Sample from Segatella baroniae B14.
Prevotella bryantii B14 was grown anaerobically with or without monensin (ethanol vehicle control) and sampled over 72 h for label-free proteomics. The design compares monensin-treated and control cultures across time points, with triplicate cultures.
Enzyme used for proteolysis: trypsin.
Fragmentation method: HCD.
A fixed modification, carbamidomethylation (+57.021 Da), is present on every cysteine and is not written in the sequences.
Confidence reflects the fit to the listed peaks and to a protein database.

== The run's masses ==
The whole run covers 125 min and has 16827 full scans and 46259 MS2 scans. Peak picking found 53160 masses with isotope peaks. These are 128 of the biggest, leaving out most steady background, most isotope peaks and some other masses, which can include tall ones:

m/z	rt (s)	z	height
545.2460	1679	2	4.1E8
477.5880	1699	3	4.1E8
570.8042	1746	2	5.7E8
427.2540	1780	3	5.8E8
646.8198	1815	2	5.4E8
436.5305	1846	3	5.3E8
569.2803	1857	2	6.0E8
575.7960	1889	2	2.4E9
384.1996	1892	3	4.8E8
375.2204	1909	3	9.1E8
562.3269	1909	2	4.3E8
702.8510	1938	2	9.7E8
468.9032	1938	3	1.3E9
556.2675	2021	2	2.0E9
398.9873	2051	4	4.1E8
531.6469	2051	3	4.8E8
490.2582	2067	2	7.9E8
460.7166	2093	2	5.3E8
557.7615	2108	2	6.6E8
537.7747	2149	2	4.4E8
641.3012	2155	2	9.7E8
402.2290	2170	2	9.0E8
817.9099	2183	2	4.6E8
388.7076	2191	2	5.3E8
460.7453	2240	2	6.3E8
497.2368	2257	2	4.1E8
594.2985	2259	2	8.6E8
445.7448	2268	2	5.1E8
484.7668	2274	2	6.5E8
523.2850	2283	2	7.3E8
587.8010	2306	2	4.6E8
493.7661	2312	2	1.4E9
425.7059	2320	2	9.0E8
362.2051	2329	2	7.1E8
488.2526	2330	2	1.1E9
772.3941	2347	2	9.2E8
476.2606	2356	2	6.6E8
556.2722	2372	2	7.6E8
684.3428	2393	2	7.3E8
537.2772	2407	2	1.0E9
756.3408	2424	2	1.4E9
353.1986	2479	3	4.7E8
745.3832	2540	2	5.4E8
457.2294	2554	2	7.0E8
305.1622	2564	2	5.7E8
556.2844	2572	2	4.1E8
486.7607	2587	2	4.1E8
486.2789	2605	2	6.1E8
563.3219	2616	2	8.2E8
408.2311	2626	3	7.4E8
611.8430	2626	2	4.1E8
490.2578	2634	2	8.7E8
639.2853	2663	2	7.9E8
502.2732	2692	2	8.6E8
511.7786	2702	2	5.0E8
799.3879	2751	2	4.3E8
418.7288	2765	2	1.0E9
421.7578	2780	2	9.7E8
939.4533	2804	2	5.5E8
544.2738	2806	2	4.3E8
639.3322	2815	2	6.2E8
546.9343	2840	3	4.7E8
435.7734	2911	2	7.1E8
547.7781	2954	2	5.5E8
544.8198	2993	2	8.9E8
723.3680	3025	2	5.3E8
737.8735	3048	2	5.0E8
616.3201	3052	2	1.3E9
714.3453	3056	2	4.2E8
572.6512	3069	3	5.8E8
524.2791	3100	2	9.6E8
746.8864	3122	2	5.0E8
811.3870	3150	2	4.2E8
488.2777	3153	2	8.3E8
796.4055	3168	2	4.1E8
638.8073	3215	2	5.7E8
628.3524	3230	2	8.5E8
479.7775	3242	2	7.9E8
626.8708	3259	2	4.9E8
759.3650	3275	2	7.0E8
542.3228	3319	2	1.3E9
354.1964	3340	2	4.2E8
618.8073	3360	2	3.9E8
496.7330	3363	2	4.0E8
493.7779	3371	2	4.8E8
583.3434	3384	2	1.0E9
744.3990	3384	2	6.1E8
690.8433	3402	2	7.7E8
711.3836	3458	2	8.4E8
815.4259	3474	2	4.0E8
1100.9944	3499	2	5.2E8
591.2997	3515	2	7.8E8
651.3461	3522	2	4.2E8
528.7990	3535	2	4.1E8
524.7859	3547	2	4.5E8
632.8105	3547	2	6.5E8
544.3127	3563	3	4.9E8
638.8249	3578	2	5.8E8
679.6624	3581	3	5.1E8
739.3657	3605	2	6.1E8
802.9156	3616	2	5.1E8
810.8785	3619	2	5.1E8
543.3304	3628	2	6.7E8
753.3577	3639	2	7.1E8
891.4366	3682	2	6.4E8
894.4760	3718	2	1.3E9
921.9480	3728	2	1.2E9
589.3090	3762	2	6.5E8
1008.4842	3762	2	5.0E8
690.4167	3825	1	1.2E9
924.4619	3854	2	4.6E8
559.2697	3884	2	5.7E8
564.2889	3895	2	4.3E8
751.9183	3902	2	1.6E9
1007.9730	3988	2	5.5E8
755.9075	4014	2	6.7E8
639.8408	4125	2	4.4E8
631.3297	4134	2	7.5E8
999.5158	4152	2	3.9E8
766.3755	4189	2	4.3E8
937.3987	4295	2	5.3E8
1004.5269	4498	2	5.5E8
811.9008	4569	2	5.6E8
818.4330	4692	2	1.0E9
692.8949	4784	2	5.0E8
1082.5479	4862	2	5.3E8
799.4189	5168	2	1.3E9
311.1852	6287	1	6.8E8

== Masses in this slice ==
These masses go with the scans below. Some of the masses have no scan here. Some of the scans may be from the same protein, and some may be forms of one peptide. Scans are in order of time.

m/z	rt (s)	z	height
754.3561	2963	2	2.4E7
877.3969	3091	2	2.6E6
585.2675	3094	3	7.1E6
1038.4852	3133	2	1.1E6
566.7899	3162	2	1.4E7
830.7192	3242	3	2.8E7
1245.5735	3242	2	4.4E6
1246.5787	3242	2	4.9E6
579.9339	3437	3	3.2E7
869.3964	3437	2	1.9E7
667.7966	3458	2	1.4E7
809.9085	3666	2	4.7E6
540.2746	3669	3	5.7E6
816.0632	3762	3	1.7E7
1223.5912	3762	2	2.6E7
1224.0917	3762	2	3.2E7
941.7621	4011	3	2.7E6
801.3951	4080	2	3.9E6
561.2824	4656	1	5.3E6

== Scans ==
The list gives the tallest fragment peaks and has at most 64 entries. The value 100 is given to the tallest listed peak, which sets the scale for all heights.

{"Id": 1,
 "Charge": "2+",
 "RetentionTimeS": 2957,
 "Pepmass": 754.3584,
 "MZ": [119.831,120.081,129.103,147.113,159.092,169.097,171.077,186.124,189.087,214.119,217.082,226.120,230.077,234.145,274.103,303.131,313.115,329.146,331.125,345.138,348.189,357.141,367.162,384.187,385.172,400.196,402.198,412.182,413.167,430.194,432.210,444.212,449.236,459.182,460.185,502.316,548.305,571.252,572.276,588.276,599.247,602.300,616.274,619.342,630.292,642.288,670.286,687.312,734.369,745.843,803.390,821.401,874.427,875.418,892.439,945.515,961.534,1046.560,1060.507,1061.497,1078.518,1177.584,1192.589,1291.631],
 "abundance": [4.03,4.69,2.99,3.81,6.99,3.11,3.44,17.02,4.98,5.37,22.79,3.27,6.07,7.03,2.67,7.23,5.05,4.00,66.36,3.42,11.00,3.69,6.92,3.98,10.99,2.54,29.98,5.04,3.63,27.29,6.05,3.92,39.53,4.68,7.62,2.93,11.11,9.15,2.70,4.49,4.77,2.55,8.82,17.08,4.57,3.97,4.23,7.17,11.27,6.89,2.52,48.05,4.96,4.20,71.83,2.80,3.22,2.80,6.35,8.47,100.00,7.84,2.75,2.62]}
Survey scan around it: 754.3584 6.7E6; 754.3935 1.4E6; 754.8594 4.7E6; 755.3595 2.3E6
Top hit: TDNVWASDAVTNSK - 0.90
Protein: Outer membrane protein (PBR_0606, D8DZK0, Segatella baroniae)
Matched peaks: 1078.518 y10; 892.439 y9; 331.125 b3; 821.401 y8; 449.236 y4; 402.198 y8-18^2; 430.194 b4; 217.082 b2; 619.342 y6; 186.124 internal-NV-28; 734.369 y7; 548.305 y5; 348.189 y3; 616.274 b5; 1061.497 y10-17; 1177.584 y11; 460.185 internal-WASD; 303.131 a3; 687.312 b6; 234.145 y2; 159.092 imm(W); 745.843 prec-17^2; 1060.507 y10-18; 230.077 internal-DN; 432.210 y4-17; 214.119 internal-NV; 313.115 b3-18; 412.182 b4-18; 189.087 a2; 874.427 y9-18; 599.247 b5-17; 588.276 a5; 670.286 b6-17; 875.418 y9-17; 329.146 internal-DNV; 147.113 y1; 413.167 b4-17; 345.138 internal-ASDA; 129.103 y1-18; 274.103 internal-ASD; 1291.631 y12; 400.196 internal-NVW; 803.390 y8-18

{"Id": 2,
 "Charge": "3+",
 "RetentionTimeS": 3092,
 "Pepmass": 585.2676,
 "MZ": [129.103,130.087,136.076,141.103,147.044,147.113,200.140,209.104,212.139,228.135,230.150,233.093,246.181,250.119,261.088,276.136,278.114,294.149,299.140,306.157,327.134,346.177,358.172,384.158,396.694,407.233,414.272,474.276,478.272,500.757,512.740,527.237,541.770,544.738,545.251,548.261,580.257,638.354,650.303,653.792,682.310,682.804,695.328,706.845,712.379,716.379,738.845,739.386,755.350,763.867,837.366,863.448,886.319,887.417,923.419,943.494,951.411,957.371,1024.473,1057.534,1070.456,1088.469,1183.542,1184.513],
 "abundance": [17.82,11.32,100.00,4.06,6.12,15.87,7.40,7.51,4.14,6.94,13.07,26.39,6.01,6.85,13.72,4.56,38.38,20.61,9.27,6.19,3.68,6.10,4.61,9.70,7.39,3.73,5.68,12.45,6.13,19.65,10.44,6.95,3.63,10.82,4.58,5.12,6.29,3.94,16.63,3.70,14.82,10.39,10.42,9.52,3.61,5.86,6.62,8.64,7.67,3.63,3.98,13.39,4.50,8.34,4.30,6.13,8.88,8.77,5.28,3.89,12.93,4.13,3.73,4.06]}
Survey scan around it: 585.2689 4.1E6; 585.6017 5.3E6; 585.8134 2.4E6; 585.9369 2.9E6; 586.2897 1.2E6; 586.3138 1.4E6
Top hit: YNIGFAHNDEDAIM[Oxidation]K - 0.99
Protein: Outer membrane protein (PBR_0606, D8DZK0, Segatella baroniae)
Matched peaks: 136.076 imm(Y); 278.114 b2; 294.149 y2; 129.103 y1-18; 147.113 y1; 261.088 b2-17; 230.150 y2-64; 1070.456 y9-18; 130.087 y1-17; 544.738 y9^2; 512.740 y9-64^2; 706.845 y13-64^2; 951.411 y8; 887.417 y8-64; 209.104 internal-AH; 200.140 internal-NI-28; 228.135 internal-NI; 250.119 a2; 738.845 y13^2; 580.257 y10^2; 478.272 y4; 414.272 y4-64; 1024.473 y9-64; 548.261 y10-64^2; 276.136 y2-18; 1088.469 y9; 837.366 y7; 407.233 y3; 653.792 y11^2

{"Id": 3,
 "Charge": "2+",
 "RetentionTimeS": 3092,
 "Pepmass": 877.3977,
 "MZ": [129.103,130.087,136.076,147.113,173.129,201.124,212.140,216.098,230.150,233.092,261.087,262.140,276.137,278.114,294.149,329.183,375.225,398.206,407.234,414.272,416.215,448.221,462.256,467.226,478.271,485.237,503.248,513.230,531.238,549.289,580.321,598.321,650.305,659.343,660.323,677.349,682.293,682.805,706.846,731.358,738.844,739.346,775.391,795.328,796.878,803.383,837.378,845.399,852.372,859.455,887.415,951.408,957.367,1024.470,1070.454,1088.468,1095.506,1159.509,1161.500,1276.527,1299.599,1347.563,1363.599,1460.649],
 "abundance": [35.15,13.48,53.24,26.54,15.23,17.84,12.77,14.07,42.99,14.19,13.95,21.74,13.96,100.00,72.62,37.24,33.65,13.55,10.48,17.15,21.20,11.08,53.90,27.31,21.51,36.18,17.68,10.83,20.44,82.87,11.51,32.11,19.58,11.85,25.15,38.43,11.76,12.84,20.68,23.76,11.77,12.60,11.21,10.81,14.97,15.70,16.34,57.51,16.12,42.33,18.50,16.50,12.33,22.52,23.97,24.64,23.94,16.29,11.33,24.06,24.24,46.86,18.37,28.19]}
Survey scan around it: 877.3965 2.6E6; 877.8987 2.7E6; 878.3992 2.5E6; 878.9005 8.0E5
Same neutral mass as scan 2, at another charge and at about the same time. The peaks in common include that scan's b2, y1, y2, y3, y4, y8, y9 and y13^2.
Top hit: YNIGFAHNDEDAIM[Oxidation]K - 0.99
Protein: Outer membrane protein (PBR_0606, D8DZK0, Segatella baroniae)
Matched peaks: 278.114 b2; 294.149 y2; 845.399 prec-64^2; 136.076 imm(Y); 1347.563 b12; 230.150 y2-64; 129.103 y1-18; 1460.649 b13; 147.113 y1; 1088.468 y9; 1299.599 y12-64; 1276.527 b11; 1070.454 y9-18; 1095.506 y10-64; 1024.470 y9-64; 478.271 y4; 706.846 y13-64^2; 887.415 y8-64; 1363.599 y12; 414.272 y4-64; 951.408 y8; 1159.509 y10; 803.383 b7; 276.137 y2-18; 261.087 b2-17; 130.087 y1-17; 739.346 y13^2 M+1; 738.844 y13^2; 1161.500 b10; 775.391 a7; 448.221 b4; 407.234 y3

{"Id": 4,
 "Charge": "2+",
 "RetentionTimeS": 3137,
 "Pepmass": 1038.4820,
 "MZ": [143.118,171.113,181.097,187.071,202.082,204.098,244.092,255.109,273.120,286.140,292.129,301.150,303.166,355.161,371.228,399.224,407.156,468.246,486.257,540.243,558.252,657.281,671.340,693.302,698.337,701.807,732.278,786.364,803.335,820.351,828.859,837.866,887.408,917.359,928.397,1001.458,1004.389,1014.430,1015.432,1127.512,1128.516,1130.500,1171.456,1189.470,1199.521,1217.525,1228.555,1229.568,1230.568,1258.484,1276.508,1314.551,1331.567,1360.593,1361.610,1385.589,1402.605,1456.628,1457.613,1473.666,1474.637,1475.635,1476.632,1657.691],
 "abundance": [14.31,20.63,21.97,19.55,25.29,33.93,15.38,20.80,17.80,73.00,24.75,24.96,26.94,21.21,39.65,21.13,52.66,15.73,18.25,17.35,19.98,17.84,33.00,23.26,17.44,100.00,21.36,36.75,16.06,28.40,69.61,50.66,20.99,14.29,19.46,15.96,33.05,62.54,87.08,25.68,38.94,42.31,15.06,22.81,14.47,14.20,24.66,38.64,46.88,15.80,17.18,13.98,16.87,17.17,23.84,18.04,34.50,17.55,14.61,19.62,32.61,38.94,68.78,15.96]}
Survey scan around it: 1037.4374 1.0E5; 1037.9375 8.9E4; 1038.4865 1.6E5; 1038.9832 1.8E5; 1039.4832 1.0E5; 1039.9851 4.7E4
Top hit: IDGLSGGADTNESNAANSVVAN - 0.99
Protein: Outer membrane protein (PBR_0606, D8DZK0, Segatella baroniae)
Matched peaks: 286.140 b3; 1476.632 y15; 1130.500 b12; 371.228 a4; 786.364 b9; 1402.605 b15; 204.098 y2; 671.340 b8; 303.166 y3; 202.082 internal-SGG; 301.150 internal-NSV; 399.224 b4; 887.408 b10; 255.109 internal-SNA-18; 1473.666 b16; 187.071 y2-17; 486.257 b5; 1385.589 b15-17; 273.120 internal-SNA; 1456.628 b16-17; 1331.567 b14; 1001.458 b11; 1657.691 b18-17; 468.246 b5-18; 244.092 internal-GAD; 1199.521 b13-18; 1217.525 b13; 1314.551 b14-17

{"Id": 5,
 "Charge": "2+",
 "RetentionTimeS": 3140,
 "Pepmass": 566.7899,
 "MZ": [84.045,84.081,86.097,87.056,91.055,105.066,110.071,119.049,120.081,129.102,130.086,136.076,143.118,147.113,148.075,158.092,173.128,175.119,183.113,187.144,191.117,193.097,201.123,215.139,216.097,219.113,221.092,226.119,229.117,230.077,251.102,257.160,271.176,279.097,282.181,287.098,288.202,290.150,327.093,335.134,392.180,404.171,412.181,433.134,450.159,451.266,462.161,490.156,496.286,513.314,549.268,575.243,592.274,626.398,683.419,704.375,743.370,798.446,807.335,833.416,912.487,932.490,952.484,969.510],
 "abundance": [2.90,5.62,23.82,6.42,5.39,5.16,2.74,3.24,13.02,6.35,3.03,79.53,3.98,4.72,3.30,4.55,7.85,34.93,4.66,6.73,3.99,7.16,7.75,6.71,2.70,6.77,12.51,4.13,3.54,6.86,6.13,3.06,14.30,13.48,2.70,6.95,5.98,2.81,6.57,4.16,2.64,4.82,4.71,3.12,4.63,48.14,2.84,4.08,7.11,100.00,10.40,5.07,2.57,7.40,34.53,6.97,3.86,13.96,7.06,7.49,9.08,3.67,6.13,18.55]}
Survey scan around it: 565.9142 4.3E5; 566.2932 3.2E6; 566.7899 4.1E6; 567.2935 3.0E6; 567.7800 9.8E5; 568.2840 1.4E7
Top hit: YGNN[Deamidated]GLPQLR - 0.99
Protein: Outer membrane protein (PBR_0606, D8DZK0, Segatella baroniae)
Matched peaks: 513.314 y4; 136.076 imm(Y); 175.119 y1; 683.419 y6; 86.097 imm(L/I); 969.510 y9; 271.176 y2-17; 798.446 y7; 221.092 b2; 912.487 y8; 626.398 y5; 193.097 a2; 496.286 y4-17; 287.098 internal-GNN[Deamidated]; 230.077 internal-NN[Deamidated]; 87.056 imm(N); 952.484 y9-17; 288.202 y2; 450.159 b4; 158.092 y1-17; 335.134 b3; 226.119 internal-PQ; 490.156 b5-17; 433.134 b4-17; 84.045 imm(Q-17)

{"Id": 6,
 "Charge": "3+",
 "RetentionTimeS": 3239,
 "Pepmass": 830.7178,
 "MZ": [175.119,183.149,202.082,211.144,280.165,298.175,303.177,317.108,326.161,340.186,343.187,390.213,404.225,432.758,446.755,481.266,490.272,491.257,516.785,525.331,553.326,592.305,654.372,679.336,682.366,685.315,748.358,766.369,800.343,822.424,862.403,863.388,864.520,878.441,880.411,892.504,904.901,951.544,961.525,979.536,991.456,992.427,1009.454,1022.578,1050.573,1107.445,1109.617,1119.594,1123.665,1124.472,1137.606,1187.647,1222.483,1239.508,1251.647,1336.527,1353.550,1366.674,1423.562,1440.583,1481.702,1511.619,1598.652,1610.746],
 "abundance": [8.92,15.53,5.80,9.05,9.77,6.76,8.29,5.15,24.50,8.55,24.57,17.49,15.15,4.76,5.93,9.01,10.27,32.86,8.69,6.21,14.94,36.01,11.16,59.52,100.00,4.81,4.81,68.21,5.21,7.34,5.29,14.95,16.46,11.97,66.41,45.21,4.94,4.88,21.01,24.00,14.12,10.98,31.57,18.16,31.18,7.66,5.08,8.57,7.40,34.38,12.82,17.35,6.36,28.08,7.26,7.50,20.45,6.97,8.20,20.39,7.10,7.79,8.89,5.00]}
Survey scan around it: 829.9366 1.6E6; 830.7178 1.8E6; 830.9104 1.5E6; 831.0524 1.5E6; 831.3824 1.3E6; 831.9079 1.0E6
Top hit: WRPIEPLSASNDDENSSTSTQR - 0.90; alternatively RWPIEPLSASNDDENSSTSTQR - 0.05
Protein: Outer membrane protein (PBR_0606, D8DZK0, Segatella baroniae)
Matched peaks under the best match: 682.366 b5; 766.369 y7; 880.411 y8; 679.336 y6; 892.504 b7; 592.305 y5; 1124.472 y10; 491.257 y4; 1009.454 y9; 1050.573 b9; 1239.508 y11; 343.187 b2; 326.161 b2-17; 979.536 b8; 961.525 b8-18; 1353.550 y12; 1440.583 y13; 1022.578 a9; 390.213 b6^2; 183.149 internal-PI-28; 404.225 y3; 863.388 y8-17; 553.326 b4; 1137.606 b10; 654.372 a5; 992.427 y9-17; 490.272 b8^2; 280.165 internal-PLS-18; 211.144 internal-PI; 481.266 b8-18^2; 175.119 y1; 1598.652 y15; 516.785 b9-18^2; 1119.594 b10-18; 340.186 internal-PIE; 303.177 y2; 1423.562 y13-17; 1511.619 y14; 1107.445 y10-17; 1336.527 y12-17; 1251.647 b11; 1481.702 b13; 1366.674 b12; 298.175 internal-PLS; 1222.483 y11-17; 525.331 a4; 446.755 b7^2; 202.082 internal-SN; 862.403 y8-18; 317.108 internal-SND; 1610.746 b14; 904.901 y17^2; 951.544 a8; 748.358 y7-18

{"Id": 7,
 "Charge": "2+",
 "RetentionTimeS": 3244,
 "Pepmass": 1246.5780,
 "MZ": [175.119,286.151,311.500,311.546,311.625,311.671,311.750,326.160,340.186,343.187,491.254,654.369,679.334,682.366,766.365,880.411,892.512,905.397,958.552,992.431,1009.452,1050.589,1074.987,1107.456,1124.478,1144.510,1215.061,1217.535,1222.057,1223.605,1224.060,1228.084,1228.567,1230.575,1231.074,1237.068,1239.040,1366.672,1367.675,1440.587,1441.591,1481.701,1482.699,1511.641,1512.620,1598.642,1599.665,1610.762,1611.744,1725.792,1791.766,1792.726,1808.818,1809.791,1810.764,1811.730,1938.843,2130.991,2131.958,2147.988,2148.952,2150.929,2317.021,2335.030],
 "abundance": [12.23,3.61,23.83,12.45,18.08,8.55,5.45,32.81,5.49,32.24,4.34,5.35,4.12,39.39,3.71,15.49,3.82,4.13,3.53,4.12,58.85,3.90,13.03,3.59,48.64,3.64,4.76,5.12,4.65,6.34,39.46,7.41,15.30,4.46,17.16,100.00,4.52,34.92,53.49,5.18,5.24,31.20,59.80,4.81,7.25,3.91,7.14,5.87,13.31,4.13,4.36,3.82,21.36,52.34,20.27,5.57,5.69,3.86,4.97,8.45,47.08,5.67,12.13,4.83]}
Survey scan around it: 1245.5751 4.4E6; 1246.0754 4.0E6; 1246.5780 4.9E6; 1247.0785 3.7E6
Top hit: WRPIEPLSASNDDENSSTSTQR selected as M+2 - 0.75; alternatively WRPIEPLSASN[Deamidated]DDENSSTSTQR selected as M+1 - 0.25
Protein: Outer membrane protein (PBR_0606, D8DZK0, Segatella baroniae)
Matched peaks under the best match: 1237.068 prec-17^2; 1482.699 b13 M+1; 1009.452 y9; 1367.675 b12 M+1; 1124.478 y10; 682.366 b5; 1366.672 b12; 326.160 b2-17; 343.187 b2; 1481.701 b13; 1808.818 y17; 880.411 y8; 175.119 y1; 2147.988 y20; 1610.762 b14; 340.186 internal-PIE; 654.369 a5; 1441.591 y13 M+1; 1440.587 y13; 1511.641 y14; 1791.766 y17-17; 491.254 y4; 679.334 y6; 992.431 y9-17; 1598.642 y15; 1050.589 b9; 892.512 b7; 766.365 y7; 286.151 y2-17; 1107.456 y10-17

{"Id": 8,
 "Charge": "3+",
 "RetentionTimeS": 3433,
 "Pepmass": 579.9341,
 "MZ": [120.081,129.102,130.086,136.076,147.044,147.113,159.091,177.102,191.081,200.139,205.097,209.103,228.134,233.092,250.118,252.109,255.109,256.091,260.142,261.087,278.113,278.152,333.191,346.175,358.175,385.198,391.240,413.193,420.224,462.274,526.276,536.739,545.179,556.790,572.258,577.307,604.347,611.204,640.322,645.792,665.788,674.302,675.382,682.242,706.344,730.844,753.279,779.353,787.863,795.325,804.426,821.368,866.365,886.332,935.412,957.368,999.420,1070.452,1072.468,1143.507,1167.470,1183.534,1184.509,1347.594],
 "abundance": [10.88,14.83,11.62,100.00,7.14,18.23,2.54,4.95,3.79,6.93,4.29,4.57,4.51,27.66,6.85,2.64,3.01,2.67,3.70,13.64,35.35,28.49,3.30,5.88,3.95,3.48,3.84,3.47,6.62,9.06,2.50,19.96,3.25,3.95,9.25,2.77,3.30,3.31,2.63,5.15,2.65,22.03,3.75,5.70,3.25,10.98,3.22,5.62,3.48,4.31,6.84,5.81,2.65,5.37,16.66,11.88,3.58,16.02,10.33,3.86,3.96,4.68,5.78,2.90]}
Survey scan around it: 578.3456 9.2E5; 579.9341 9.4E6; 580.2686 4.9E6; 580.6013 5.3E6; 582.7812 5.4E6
Against scan 3, this peptide measures about 16.00 Da lighter. Shared peaks include that scan's b2 and y1. Moved by the same mass: scan 3's y2 to 278.152, y3 to 391.240, y4 to 462.274, y8 to 935.412, y9 to 1072.468.
Top hit: YNIGFAHNDEDAIMK - 0.99
Protein: Outer membrane protein (PBR_0606, D8DZK0, Segatella baroniae)
Matched peaks: 136.076 imm(Y); 278.113 b2; 278.152 y2; 674.302 y12^2; 536.739 y9^2; 147.113 y1; 935.412 y8; 129.102 y1-18; 261.087 b2-17; 130.086 y1-17; 730.844 y13^2; 120.081 imm(F); 1072.468 y9; 572.258 y10^2; 462.274 y4; 200.139 internal-NI-28; 250.118 a2; 821.368 y7; 779.353 y14-17^2; 645.792 y11^2; 177.102 internal-GF-28; 209.103 internal-AH; 228.134 internal-NI; 205.097 internal-GF; 1143.507 y10; 391.240 y3; 260.142 y2-18; 787.863 y14^2; 413.193 internal-GFAH; 706.344 y6; 1347.594 y12; 665.788 y12-17^2; 252.109 internal-HN

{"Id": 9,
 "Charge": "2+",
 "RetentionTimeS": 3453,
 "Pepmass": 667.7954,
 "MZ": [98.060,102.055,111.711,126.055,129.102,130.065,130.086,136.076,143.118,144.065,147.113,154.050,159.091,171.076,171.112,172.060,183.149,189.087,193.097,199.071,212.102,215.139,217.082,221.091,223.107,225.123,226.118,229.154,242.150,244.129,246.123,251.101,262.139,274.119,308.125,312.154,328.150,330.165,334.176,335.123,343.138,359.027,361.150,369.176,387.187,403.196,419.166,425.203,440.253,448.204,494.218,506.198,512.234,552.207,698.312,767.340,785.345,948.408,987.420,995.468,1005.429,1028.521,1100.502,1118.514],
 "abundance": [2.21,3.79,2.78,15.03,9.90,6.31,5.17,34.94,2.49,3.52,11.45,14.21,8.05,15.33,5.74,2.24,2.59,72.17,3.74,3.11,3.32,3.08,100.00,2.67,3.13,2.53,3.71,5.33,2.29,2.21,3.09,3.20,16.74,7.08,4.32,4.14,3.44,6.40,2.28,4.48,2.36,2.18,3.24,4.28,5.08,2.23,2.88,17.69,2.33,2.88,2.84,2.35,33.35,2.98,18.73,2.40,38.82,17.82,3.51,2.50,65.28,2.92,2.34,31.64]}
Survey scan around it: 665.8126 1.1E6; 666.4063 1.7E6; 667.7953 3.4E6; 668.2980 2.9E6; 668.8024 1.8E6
Top hit: SELGYSWSYDK - 0.99
Protein: Outer membrane protein (PBR_0606, D8DZK0, Segatella baroniae)
Matched peaks: 217.082 b2; 189.087 a2; 1005.429 y8; 785.345 y6; 136.076 imm(Y); 512.234 y4; 1118.514 y9; 698.312 y5; 948.408 y7; 425.203 y3; 262.139 y2; 147.113 y1; 129.102 y1-18; 159.091 imm(W); 274.119 internal-SW; 330.165 b3; 171.112 internal-LG; 130.086 y1-17; 387.187 b4; 308.125 internal-GYS; 369.176 b4-18; 312.154 b3-18; 102.055 imm(E); 193.097 internal-GY-28; 987.420 y8-18; 361.150 internal-SWS; 251.101 internal-YS; 223.107 internal-YS-28; 199.071 b2-18; 246.123 internal-SW-28; 552.207 internal-WSYD; 221.091 internal-GY; 143.118 internal-LG-28; 767.340 y6-18; 343.138 internal-SWS-18; 1100.502 y9-18; 334.176 internal-LGY; 244.129 y2-18

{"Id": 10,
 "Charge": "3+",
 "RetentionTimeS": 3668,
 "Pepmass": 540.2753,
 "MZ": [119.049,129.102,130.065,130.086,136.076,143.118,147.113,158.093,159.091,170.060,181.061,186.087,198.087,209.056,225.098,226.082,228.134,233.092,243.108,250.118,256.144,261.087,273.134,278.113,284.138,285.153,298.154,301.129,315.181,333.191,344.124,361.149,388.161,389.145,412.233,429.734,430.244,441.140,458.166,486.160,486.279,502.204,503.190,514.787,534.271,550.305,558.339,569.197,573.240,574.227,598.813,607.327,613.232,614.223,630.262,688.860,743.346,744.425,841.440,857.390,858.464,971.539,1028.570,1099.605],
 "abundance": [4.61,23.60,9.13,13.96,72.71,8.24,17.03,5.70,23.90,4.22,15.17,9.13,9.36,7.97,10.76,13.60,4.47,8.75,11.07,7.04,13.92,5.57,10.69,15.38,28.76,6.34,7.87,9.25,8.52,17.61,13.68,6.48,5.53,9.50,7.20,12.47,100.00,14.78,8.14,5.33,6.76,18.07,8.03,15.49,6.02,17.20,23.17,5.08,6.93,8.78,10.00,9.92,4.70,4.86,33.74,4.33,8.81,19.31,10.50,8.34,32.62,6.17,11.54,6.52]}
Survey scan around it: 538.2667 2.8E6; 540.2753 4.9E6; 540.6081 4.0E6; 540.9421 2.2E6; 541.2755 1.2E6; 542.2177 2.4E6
Top hit: QNYNAGLNWKPWK - 0.99
Protein: Outer membrane protein (PBR_0606, D8DZK0, Segatella baroniae)
Matched peaks: 430.244 y3; 136.076 imm(Y); 630.262 b6-18; 858.464 y6; 284.138 internal-PW; 159.091 imm(W); 129.102 y1-18; 558.339 y4; 744.425 y5; 502.204 b4-18; 333.191 y2; 550.305 y9^2; 147.113 y1; 514.787 y8^2; 278.113 internal-NY; 130.086 y1-17; 256.144 internal-PW-28; 226.082 b2-17; 429.734 y6^2; 1028.570 y8; 243.108 b2; 225.098 b2-18; 273.134 internal-NW-28; 841.440 y6-17; 598.813 y10-17^2; 607.327 y10^2; 389.145 b3-17; 301.129 internal-NW; 186.087 internal-NA; 743.346 b7-18; 574.227 b5-17; 315.181 y2-18; 857.390 b8-18; 503.190 b4-17; 412.233 y3-18; 250.118 internal-NY-28; 573.240 b5-18; 486.279 y7^2; 1099.605 y9; 285.153 internal-GLN; 971.539 y7; 534.271 prec-18^3; 158.093 internal-NA-28; 388.161 b3-18; 228.134 internal-LN; 688.860 y11^2

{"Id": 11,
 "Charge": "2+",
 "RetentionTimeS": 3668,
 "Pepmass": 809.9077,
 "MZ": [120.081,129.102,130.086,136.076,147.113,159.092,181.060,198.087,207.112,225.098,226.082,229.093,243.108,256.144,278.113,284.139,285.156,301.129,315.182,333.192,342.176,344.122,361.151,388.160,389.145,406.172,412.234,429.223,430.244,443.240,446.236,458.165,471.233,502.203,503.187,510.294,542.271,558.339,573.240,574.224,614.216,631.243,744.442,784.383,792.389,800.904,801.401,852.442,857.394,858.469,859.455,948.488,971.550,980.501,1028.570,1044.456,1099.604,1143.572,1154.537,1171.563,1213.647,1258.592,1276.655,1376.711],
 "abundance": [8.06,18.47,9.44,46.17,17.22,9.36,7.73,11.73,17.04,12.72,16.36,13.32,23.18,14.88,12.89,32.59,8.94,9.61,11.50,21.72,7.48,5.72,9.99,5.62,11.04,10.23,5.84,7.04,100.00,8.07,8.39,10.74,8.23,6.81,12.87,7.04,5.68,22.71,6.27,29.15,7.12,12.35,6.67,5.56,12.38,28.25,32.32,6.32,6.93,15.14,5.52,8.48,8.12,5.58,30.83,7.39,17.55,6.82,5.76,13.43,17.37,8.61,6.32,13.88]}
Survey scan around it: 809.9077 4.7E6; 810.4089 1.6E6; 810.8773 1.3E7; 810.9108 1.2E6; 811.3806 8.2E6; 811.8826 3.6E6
Same neutral mass as scan 10, in a different charge state and at about the same time. The peaks in common include that scan's y1, y2, y3, y4, y6, y7, y8 and y9.
Top hit: QNYNAGLNWKPWK - 0.99
Protein: Outer membrane protein (PBR_0606, D8DZK0, Segatella baroniae)
Matched peaks: 430.244 y3; 136.076 imm(Y); 284.139 internal-PW; 801.401 prec-17^2; 1028.570 y8; 574.224 b5-17; 800.904 prec-18^2; 243.108 b2; 558.339 y4; 333.192 y2; 129.102 y1-18; 1099.604 y9; 1213.647 y10; 147.113 y1; 226.082 b2-17; 858.469 y6; 256.144 internal-PW-28; 1376.711 y11; 1171.563 b10-18; 278.113 internal-NY; 503.187 b4-17; 225.098 b2-18; 631.243 b6-17; 315.182 y2-18; 389.145 b3-17; 406.172 b3; 301.129 internal-NW; 130.086 y1-17; 159.092 imm(W); 285.156 internal-GLN; 471.233 internal-GLNW; 971.550 y7; 1044.456 b9-17; 429.223 internal-NWK; 857.394 b8-18; 502.203 b4-18; 573.240 b5-18; 412.234 y3-18; 388.160 b3-18
Apparently also in the isolation window: SFQDYQDNIYSIK, 2+, precursor 810.88. Ions: 510.294 y4; 852.442 y7; 980.501 y8; 1143.572 y9; 1258.592 y10

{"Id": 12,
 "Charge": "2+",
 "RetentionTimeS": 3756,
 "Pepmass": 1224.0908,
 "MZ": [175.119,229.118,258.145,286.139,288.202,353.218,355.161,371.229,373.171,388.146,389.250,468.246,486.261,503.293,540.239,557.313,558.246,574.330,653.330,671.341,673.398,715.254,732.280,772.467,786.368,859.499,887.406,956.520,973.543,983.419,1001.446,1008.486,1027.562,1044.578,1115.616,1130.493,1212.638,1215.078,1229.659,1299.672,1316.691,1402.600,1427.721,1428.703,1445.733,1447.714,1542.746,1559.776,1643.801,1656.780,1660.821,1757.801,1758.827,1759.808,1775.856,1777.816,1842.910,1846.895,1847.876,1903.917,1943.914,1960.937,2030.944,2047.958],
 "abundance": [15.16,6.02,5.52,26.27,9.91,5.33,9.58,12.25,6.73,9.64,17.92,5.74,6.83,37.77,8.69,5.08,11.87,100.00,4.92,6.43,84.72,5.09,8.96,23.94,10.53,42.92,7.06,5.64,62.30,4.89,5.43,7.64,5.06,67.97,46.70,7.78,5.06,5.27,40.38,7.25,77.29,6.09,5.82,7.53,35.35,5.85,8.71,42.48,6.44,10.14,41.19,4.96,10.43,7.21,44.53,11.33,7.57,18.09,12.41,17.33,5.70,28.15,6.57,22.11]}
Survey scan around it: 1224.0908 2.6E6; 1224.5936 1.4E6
Top hit: IDGLSGGADTNESNAANSVVANTLR selected as M+1 - 0.99
Protein: Outer membrane protein (PBR_0606, D8DZK0, Segatella baroniae)
Matched peaks: 574.330 y5; 673.398 y6; 1316.691 y13; 1044.578 y10; 973.543 y9; 1115.616 y11; 1775.856 y17; 859.499 y8; 1559.776 y15; 1660.821 y16; 1229.659 y12; 503.293 y4; 1445.733 y14; 1960.937 y20; 286.139 b3; 772.467 y7; 2047.958 y21; 1846.895 y18; 389.250 y3; 1903.917 y19; 175.119 y1; 786.368 b9; 1758.827 y17-17; 288.202 y2; 1542.746 y15-17; 1130.493 b12; 1428.703 y14-17; 1299.672 y13-17; 887.406 b10; 373.171 internal-DGLS; 2030.944 y21-17; 1643.801 y16-17; 671.341 b8; 1402.600 b15; 229.118 b2; 1427.721 y14-18; 468.246 b5-18; 956.520 y9-17; 258.145 a3; 1001.446 b11; 1215.078 prec-17^2; 1027.562 y10-17; 1212.638 y12-17; 653.330 b8-18

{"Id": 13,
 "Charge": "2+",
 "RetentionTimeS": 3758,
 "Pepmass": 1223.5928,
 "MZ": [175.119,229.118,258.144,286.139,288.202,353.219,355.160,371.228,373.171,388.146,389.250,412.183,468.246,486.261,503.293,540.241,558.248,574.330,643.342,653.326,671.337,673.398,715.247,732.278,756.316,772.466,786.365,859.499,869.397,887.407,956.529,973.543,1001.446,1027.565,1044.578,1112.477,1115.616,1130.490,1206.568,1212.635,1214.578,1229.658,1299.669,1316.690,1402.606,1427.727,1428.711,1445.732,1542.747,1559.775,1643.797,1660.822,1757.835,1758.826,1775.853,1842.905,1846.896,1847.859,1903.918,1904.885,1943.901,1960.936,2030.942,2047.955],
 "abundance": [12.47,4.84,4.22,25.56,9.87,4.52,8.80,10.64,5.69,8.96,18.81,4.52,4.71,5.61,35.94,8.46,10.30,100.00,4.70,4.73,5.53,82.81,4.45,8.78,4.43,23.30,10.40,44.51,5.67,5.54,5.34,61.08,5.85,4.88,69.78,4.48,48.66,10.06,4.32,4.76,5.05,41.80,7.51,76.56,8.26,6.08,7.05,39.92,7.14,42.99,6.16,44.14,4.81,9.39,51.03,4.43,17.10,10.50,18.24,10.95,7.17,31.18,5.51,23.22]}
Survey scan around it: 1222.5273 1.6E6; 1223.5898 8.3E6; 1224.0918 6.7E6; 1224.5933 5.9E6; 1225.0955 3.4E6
Against scan 4, the neutral mass is about 370.22 Da heavier. Shared peaks include scan 4's b3, b8, b9, b10, b11, b12 and b15. Moved by the same mass: scan 4's y2 to 574.330 (y5 here), y3 to 673.398 (y6 here).
Top hit: IDGLSGGADTNESNAANSVVANTLR - 0.99
Protein: Outer membrane protein (PBR_0606, D8DZK0, Segatella baroniae)
Matched peaks: 574.330 y5; 673.398 y6; 1316.690 y13; 1044.578 y10; 973.543 y9; 1775.853 y17; 1115.616 y11; 859.499 y8; 1660.822 y16; 1559.775 y15; 1229.658 y12; 1445.732 y14; 503.293 y4; 1960.936 y20; 286.139 b3; 772.466 y7; 2047.955 y21; 389.250 y3; 1903.918 y19; 1846.896 y18; 175.119 y1; 786.365 b9; 1130.490 b12; 288.202 y2; 1758.826 y17-17; 1402.606 b15; 1299.669 y13-17; 1943.901 b21; 1542.747 y15-17; 1428.711 y14-17; 1643.797 y16-17; 1427.727 y14-18; 1001.446 b11; 373.171 internal-DGLS; 869.397 b10-18; 887.407 b10; 671.337 b8; 2030.942 y21-17; 1214.578 prec-18^2; 229.118 b2; 1757.835 y17-18; 1212.635 y12-17; 653.326 b8-18; 468.246 b5-18; 643.342 a8; 1112.477 b12-18; 258.144 a3

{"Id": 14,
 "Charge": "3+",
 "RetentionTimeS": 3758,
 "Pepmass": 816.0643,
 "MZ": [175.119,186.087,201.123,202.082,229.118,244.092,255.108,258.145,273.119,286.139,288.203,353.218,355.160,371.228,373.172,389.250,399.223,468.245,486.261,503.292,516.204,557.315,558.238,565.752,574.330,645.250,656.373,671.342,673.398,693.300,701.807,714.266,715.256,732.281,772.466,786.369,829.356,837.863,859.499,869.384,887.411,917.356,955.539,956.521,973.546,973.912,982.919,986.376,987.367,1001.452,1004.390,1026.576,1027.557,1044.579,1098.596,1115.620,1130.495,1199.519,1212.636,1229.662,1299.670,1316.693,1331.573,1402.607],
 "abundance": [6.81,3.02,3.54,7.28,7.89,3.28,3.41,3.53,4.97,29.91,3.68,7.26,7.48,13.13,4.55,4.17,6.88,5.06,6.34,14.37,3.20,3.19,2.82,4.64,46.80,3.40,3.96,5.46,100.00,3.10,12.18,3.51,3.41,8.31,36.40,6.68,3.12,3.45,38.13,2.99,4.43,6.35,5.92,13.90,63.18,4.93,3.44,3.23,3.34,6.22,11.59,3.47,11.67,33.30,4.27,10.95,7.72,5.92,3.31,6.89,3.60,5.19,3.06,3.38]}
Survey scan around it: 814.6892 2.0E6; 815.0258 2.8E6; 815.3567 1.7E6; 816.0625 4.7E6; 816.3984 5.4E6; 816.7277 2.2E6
The same neutral mass as scan 13, at another charge and at about the same time. Recurring here: scan 13's y6, y7, y8, y9, y10, y11, y12 and y13.
Top hit: IDGLSGGADTNESNAANSVVANTLR - 0.99
Protein: Outer membrane protein (PBR_0606, D8DZK0, Segatella baroniae)
Matched peaks: 673.398 y6; 973.546 y9; 574.330 y5; 859.499 y8; 772.466 y7; 1044.579 y10; 286.139 b3; 503.292 y4; 956.521 y9-17; 371.228 a4; 1027.557 y10-17; 1115.620 y11; 229.118 b2; 1130.495 b12; 202.082 internal-SN; 1229.662 y12; 399.223 b4; 175.119 y1; 786.369 b9; 486.261 b5; 1001.452 b11; 955.539 y9-18; 1199.519 b13-18; 671.342 b8; 1316.693 y13; 468.245 b5-18; 273.119 internal-SNA; 373.172 internal-DGLS; 887.411 b10; 1098.596 y11-17; 389.250 y3; 656.373 y6-17; 288.203 y2; 1299.670 y13-17; 201.123 a2; 258.145 a3; 1026.576 y10-18; 255.108 internal-SNA-18; 1402.607 b15; 1212.636 y12-17; 244.092 internal-NE; 1331.573 b14; 186.087 internal-NA

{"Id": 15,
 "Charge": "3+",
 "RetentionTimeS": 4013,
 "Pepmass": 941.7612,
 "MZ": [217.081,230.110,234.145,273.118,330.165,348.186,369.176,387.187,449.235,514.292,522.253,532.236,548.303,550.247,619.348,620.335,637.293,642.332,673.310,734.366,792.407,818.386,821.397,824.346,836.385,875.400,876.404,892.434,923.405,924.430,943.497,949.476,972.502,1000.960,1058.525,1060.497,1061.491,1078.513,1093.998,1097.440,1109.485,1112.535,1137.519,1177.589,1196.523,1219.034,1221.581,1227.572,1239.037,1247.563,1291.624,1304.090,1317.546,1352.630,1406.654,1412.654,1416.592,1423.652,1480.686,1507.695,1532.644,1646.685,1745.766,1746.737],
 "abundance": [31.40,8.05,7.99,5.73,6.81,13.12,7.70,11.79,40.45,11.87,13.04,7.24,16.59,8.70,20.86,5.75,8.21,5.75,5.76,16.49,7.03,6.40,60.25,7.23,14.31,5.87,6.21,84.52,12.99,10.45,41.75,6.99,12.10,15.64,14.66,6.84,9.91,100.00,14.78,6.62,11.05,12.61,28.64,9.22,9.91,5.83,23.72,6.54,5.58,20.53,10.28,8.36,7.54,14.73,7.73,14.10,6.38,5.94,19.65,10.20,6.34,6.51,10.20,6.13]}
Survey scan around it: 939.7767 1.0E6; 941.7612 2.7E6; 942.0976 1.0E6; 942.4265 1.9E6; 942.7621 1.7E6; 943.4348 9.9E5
Relative to scan 1, this peptide measures about 1315.56 Da heavier. Shared peaks include that scan's y4, y5, y7, y8, y9, y10, y11 and y12. Moved by the same mass: scan 1's b2 to 1532.644 (b13 here), b3 to 1646.685 (b14 here), b4 to 1745.766 (b15 here).
Top hit: SELGYSWSYDKTDNVWASDAVTNSK - 0.99
Protein: Outer membrane protein (PBR_0606, D8DZK0, Segatella baroniae)
Matched peaks: 1078.513 y10; 892.434 y9; 821.397 y8; 449.235 y4; 217.081 b2; 1137.519 y20^2; 1247.563 y22^2; 548.303 y5; 734.366 y7; 1000.960 y18^2; 1093.998 y19^2; 348.186 y3; 522.253 a5; 387.187 b4; 1291.624 y12; 1507.695 y14; 1745.766 b15; 1061.491 y10-17; 1177.589 y11; 550.247 b5; 1304.090 y23^2; 234.145 y2; 1406.654 y13; 369.176 b4-18; 532.236 b5-18; 1060.497 y10-18; 330.165 b3; 1646.685 b14; 1532.644 b13; 876.404 y9-17 M+1; 875.400 y9-17; 1219.034 y21^2; 1239.037 y22-17^2

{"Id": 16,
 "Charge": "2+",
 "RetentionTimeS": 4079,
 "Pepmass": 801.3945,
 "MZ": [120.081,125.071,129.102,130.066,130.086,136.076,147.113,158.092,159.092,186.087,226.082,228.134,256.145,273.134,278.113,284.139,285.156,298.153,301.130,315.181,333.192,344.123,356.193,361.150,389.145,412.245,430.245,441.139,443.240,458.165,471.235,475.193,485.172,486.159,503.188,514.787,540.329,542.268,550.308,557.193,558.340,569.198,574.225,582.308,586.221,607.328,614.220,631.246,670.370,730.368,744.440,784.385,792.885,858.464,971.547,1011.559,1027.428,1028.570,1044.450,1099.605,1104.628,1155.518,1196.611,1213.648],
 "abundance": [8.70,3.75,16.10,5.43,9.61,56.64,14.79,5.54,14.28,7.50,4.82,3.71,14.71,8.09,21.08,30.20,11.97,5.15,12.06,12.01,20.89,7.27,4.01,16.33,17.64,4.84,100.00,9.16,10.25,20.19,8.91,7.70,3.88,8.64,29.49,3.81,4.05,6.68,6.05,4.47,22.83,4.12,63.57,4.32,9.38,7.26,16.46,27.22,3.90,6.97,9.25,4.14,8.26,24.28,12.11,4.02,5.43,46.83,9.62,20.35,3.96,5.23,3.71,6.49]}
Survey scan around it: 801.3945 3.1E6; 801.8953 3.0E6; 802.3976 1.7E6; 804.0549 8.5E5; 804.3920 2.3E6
Relative to scan 11, this peptide measures about 17.03 Da lighter. Shared peaks include that scan's y2, y3, y4, y6, y7, y8, y9 and y10. Shifted by that mass: scan 11's b2 to 226.082, b3 to 389.145.
Top hit: [Gln->pyro-Glu]-QNYNAGLNWKPWK - 0.99
Protein: Outer membrane protein (PBR_0606, D8DZK0, Segatella baroniae)
Matched peaks: 430.245 y3; 574.225 b5; 136.076 imm(Y); 1028.570 y8; 284.139 internal-PW; 503.188 b4; 631.246 b6; 858.464 y6; 558.340 y4; 278.113 internal-NY; 333.192 y2; 1099.605 y9; 389.145 b3; 614.220 b6-17; 361.150 a3; 129.102 y1-18; 147.113 y1; 256.145 internal-PW-28; 159.092 imm(W); 971.547 y7; 301.130 internal-NW; 315.181 y2-18; 285.156 internal-GLN; 1044.450 b9; 130.086 y1-17; 471.235 internal-GLNW; 486.159 b4-17; 792.885 prec-17^2; 273.134 internal-NW-28; 475.193 a4; 186.087 internal-NA; 607.328 y10^2; 1213.648 y10; 550.308 y9^2; 158.092 internal-NA-28; 1027.428 b9-17; 1155.518 b10-17; 226.082 b2; 540.329 y4-18; 356.193 internal-NAGL; 514.787 y8^2; 228.134 internal-LN; 1196.611 y10-17

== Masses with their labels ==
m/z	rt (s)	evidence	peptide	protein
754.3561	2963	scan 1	TDNVWASDAVTNSK	Outer membrane protein (D8DZK0)
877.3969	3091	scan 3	YNIGFAHNDEDAIM[Oxidation]K	Outer membrane protein (D8DZK0)
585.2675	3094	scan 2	YNIGFAHNDEDAIM[Oxidation]K	Outer membrane protein (D8DZK0)
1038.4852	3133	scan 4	IDGLSGGADTNESNAANSVVAN	Outer membrane protein (D8DZK0)
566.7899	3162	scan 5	YGNN[Deamidated]GLPQLR	Outer membrane protein (D8DZK0)
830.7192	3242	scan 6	WRPIEPLSASNDDENSSTSTQR	Outer membrane protein (D8DZK0)
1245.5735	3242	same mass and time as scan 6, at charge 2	WRPIEPLSASNDDENSSTSTQR	Outer membrane protein (D8DZK0)
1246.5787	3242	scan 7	WRPIEPLSASNDDENSSTSTQR selected as M+2 (uncertain)	Outer membrane protein (D8DZK0)
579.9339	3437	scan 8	YNIGFAHNDEDAIMK	Outer membrane protein (D8DZK0)
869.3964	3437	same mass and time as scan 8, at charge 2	YNIGFAHNDEDAIMK	Outer membrane protein (D8DZK0)
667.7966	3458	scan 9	SELGYSWSYDK	Outer membrane protein (D8DZK0)
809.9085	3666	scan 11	QNYNAGLNWKPWK	Outer membrane protein (D8DZK0)
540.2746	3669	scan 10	QNYNAGLNWKPWK	Outer membrane protein (D8DZK0)
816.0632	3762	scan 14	IDGLSGGADTNESNAANSVVANTLR	Outer membrane protein (D8DZK0)
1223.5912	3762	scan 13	IDGLSGGADTNESNAANSVVANTLR	Outer membrane protein (D8DZK0)
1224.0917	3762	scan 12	IDGLSGGADTNESNAANSVVANTLR selected as M+1	Outer membrane protein (D8DZK0)
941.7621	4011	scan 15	SELGYSWSYDKTDNVWASDAVTNSK	Outer membrane protein (D8DZK0)
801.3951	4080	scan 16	[Gln->pyro-Glu]-QNYNAGLNWKPWK	Outer membrane protein (D8DZK0)
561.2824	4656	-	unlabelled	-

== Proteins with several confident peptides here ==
- Scans 1, 2, 3, 4, 5, 6, 7, 8, 9, 10, 11, 12, 13, 14, 15 and 16: 9 peptides of Outer membrane protein (PBR_0606, D8DZK0, Segatella baroniae). These scans cover residues 303-317, 351-397, 415-427 and 433-467 of its 1066 residues.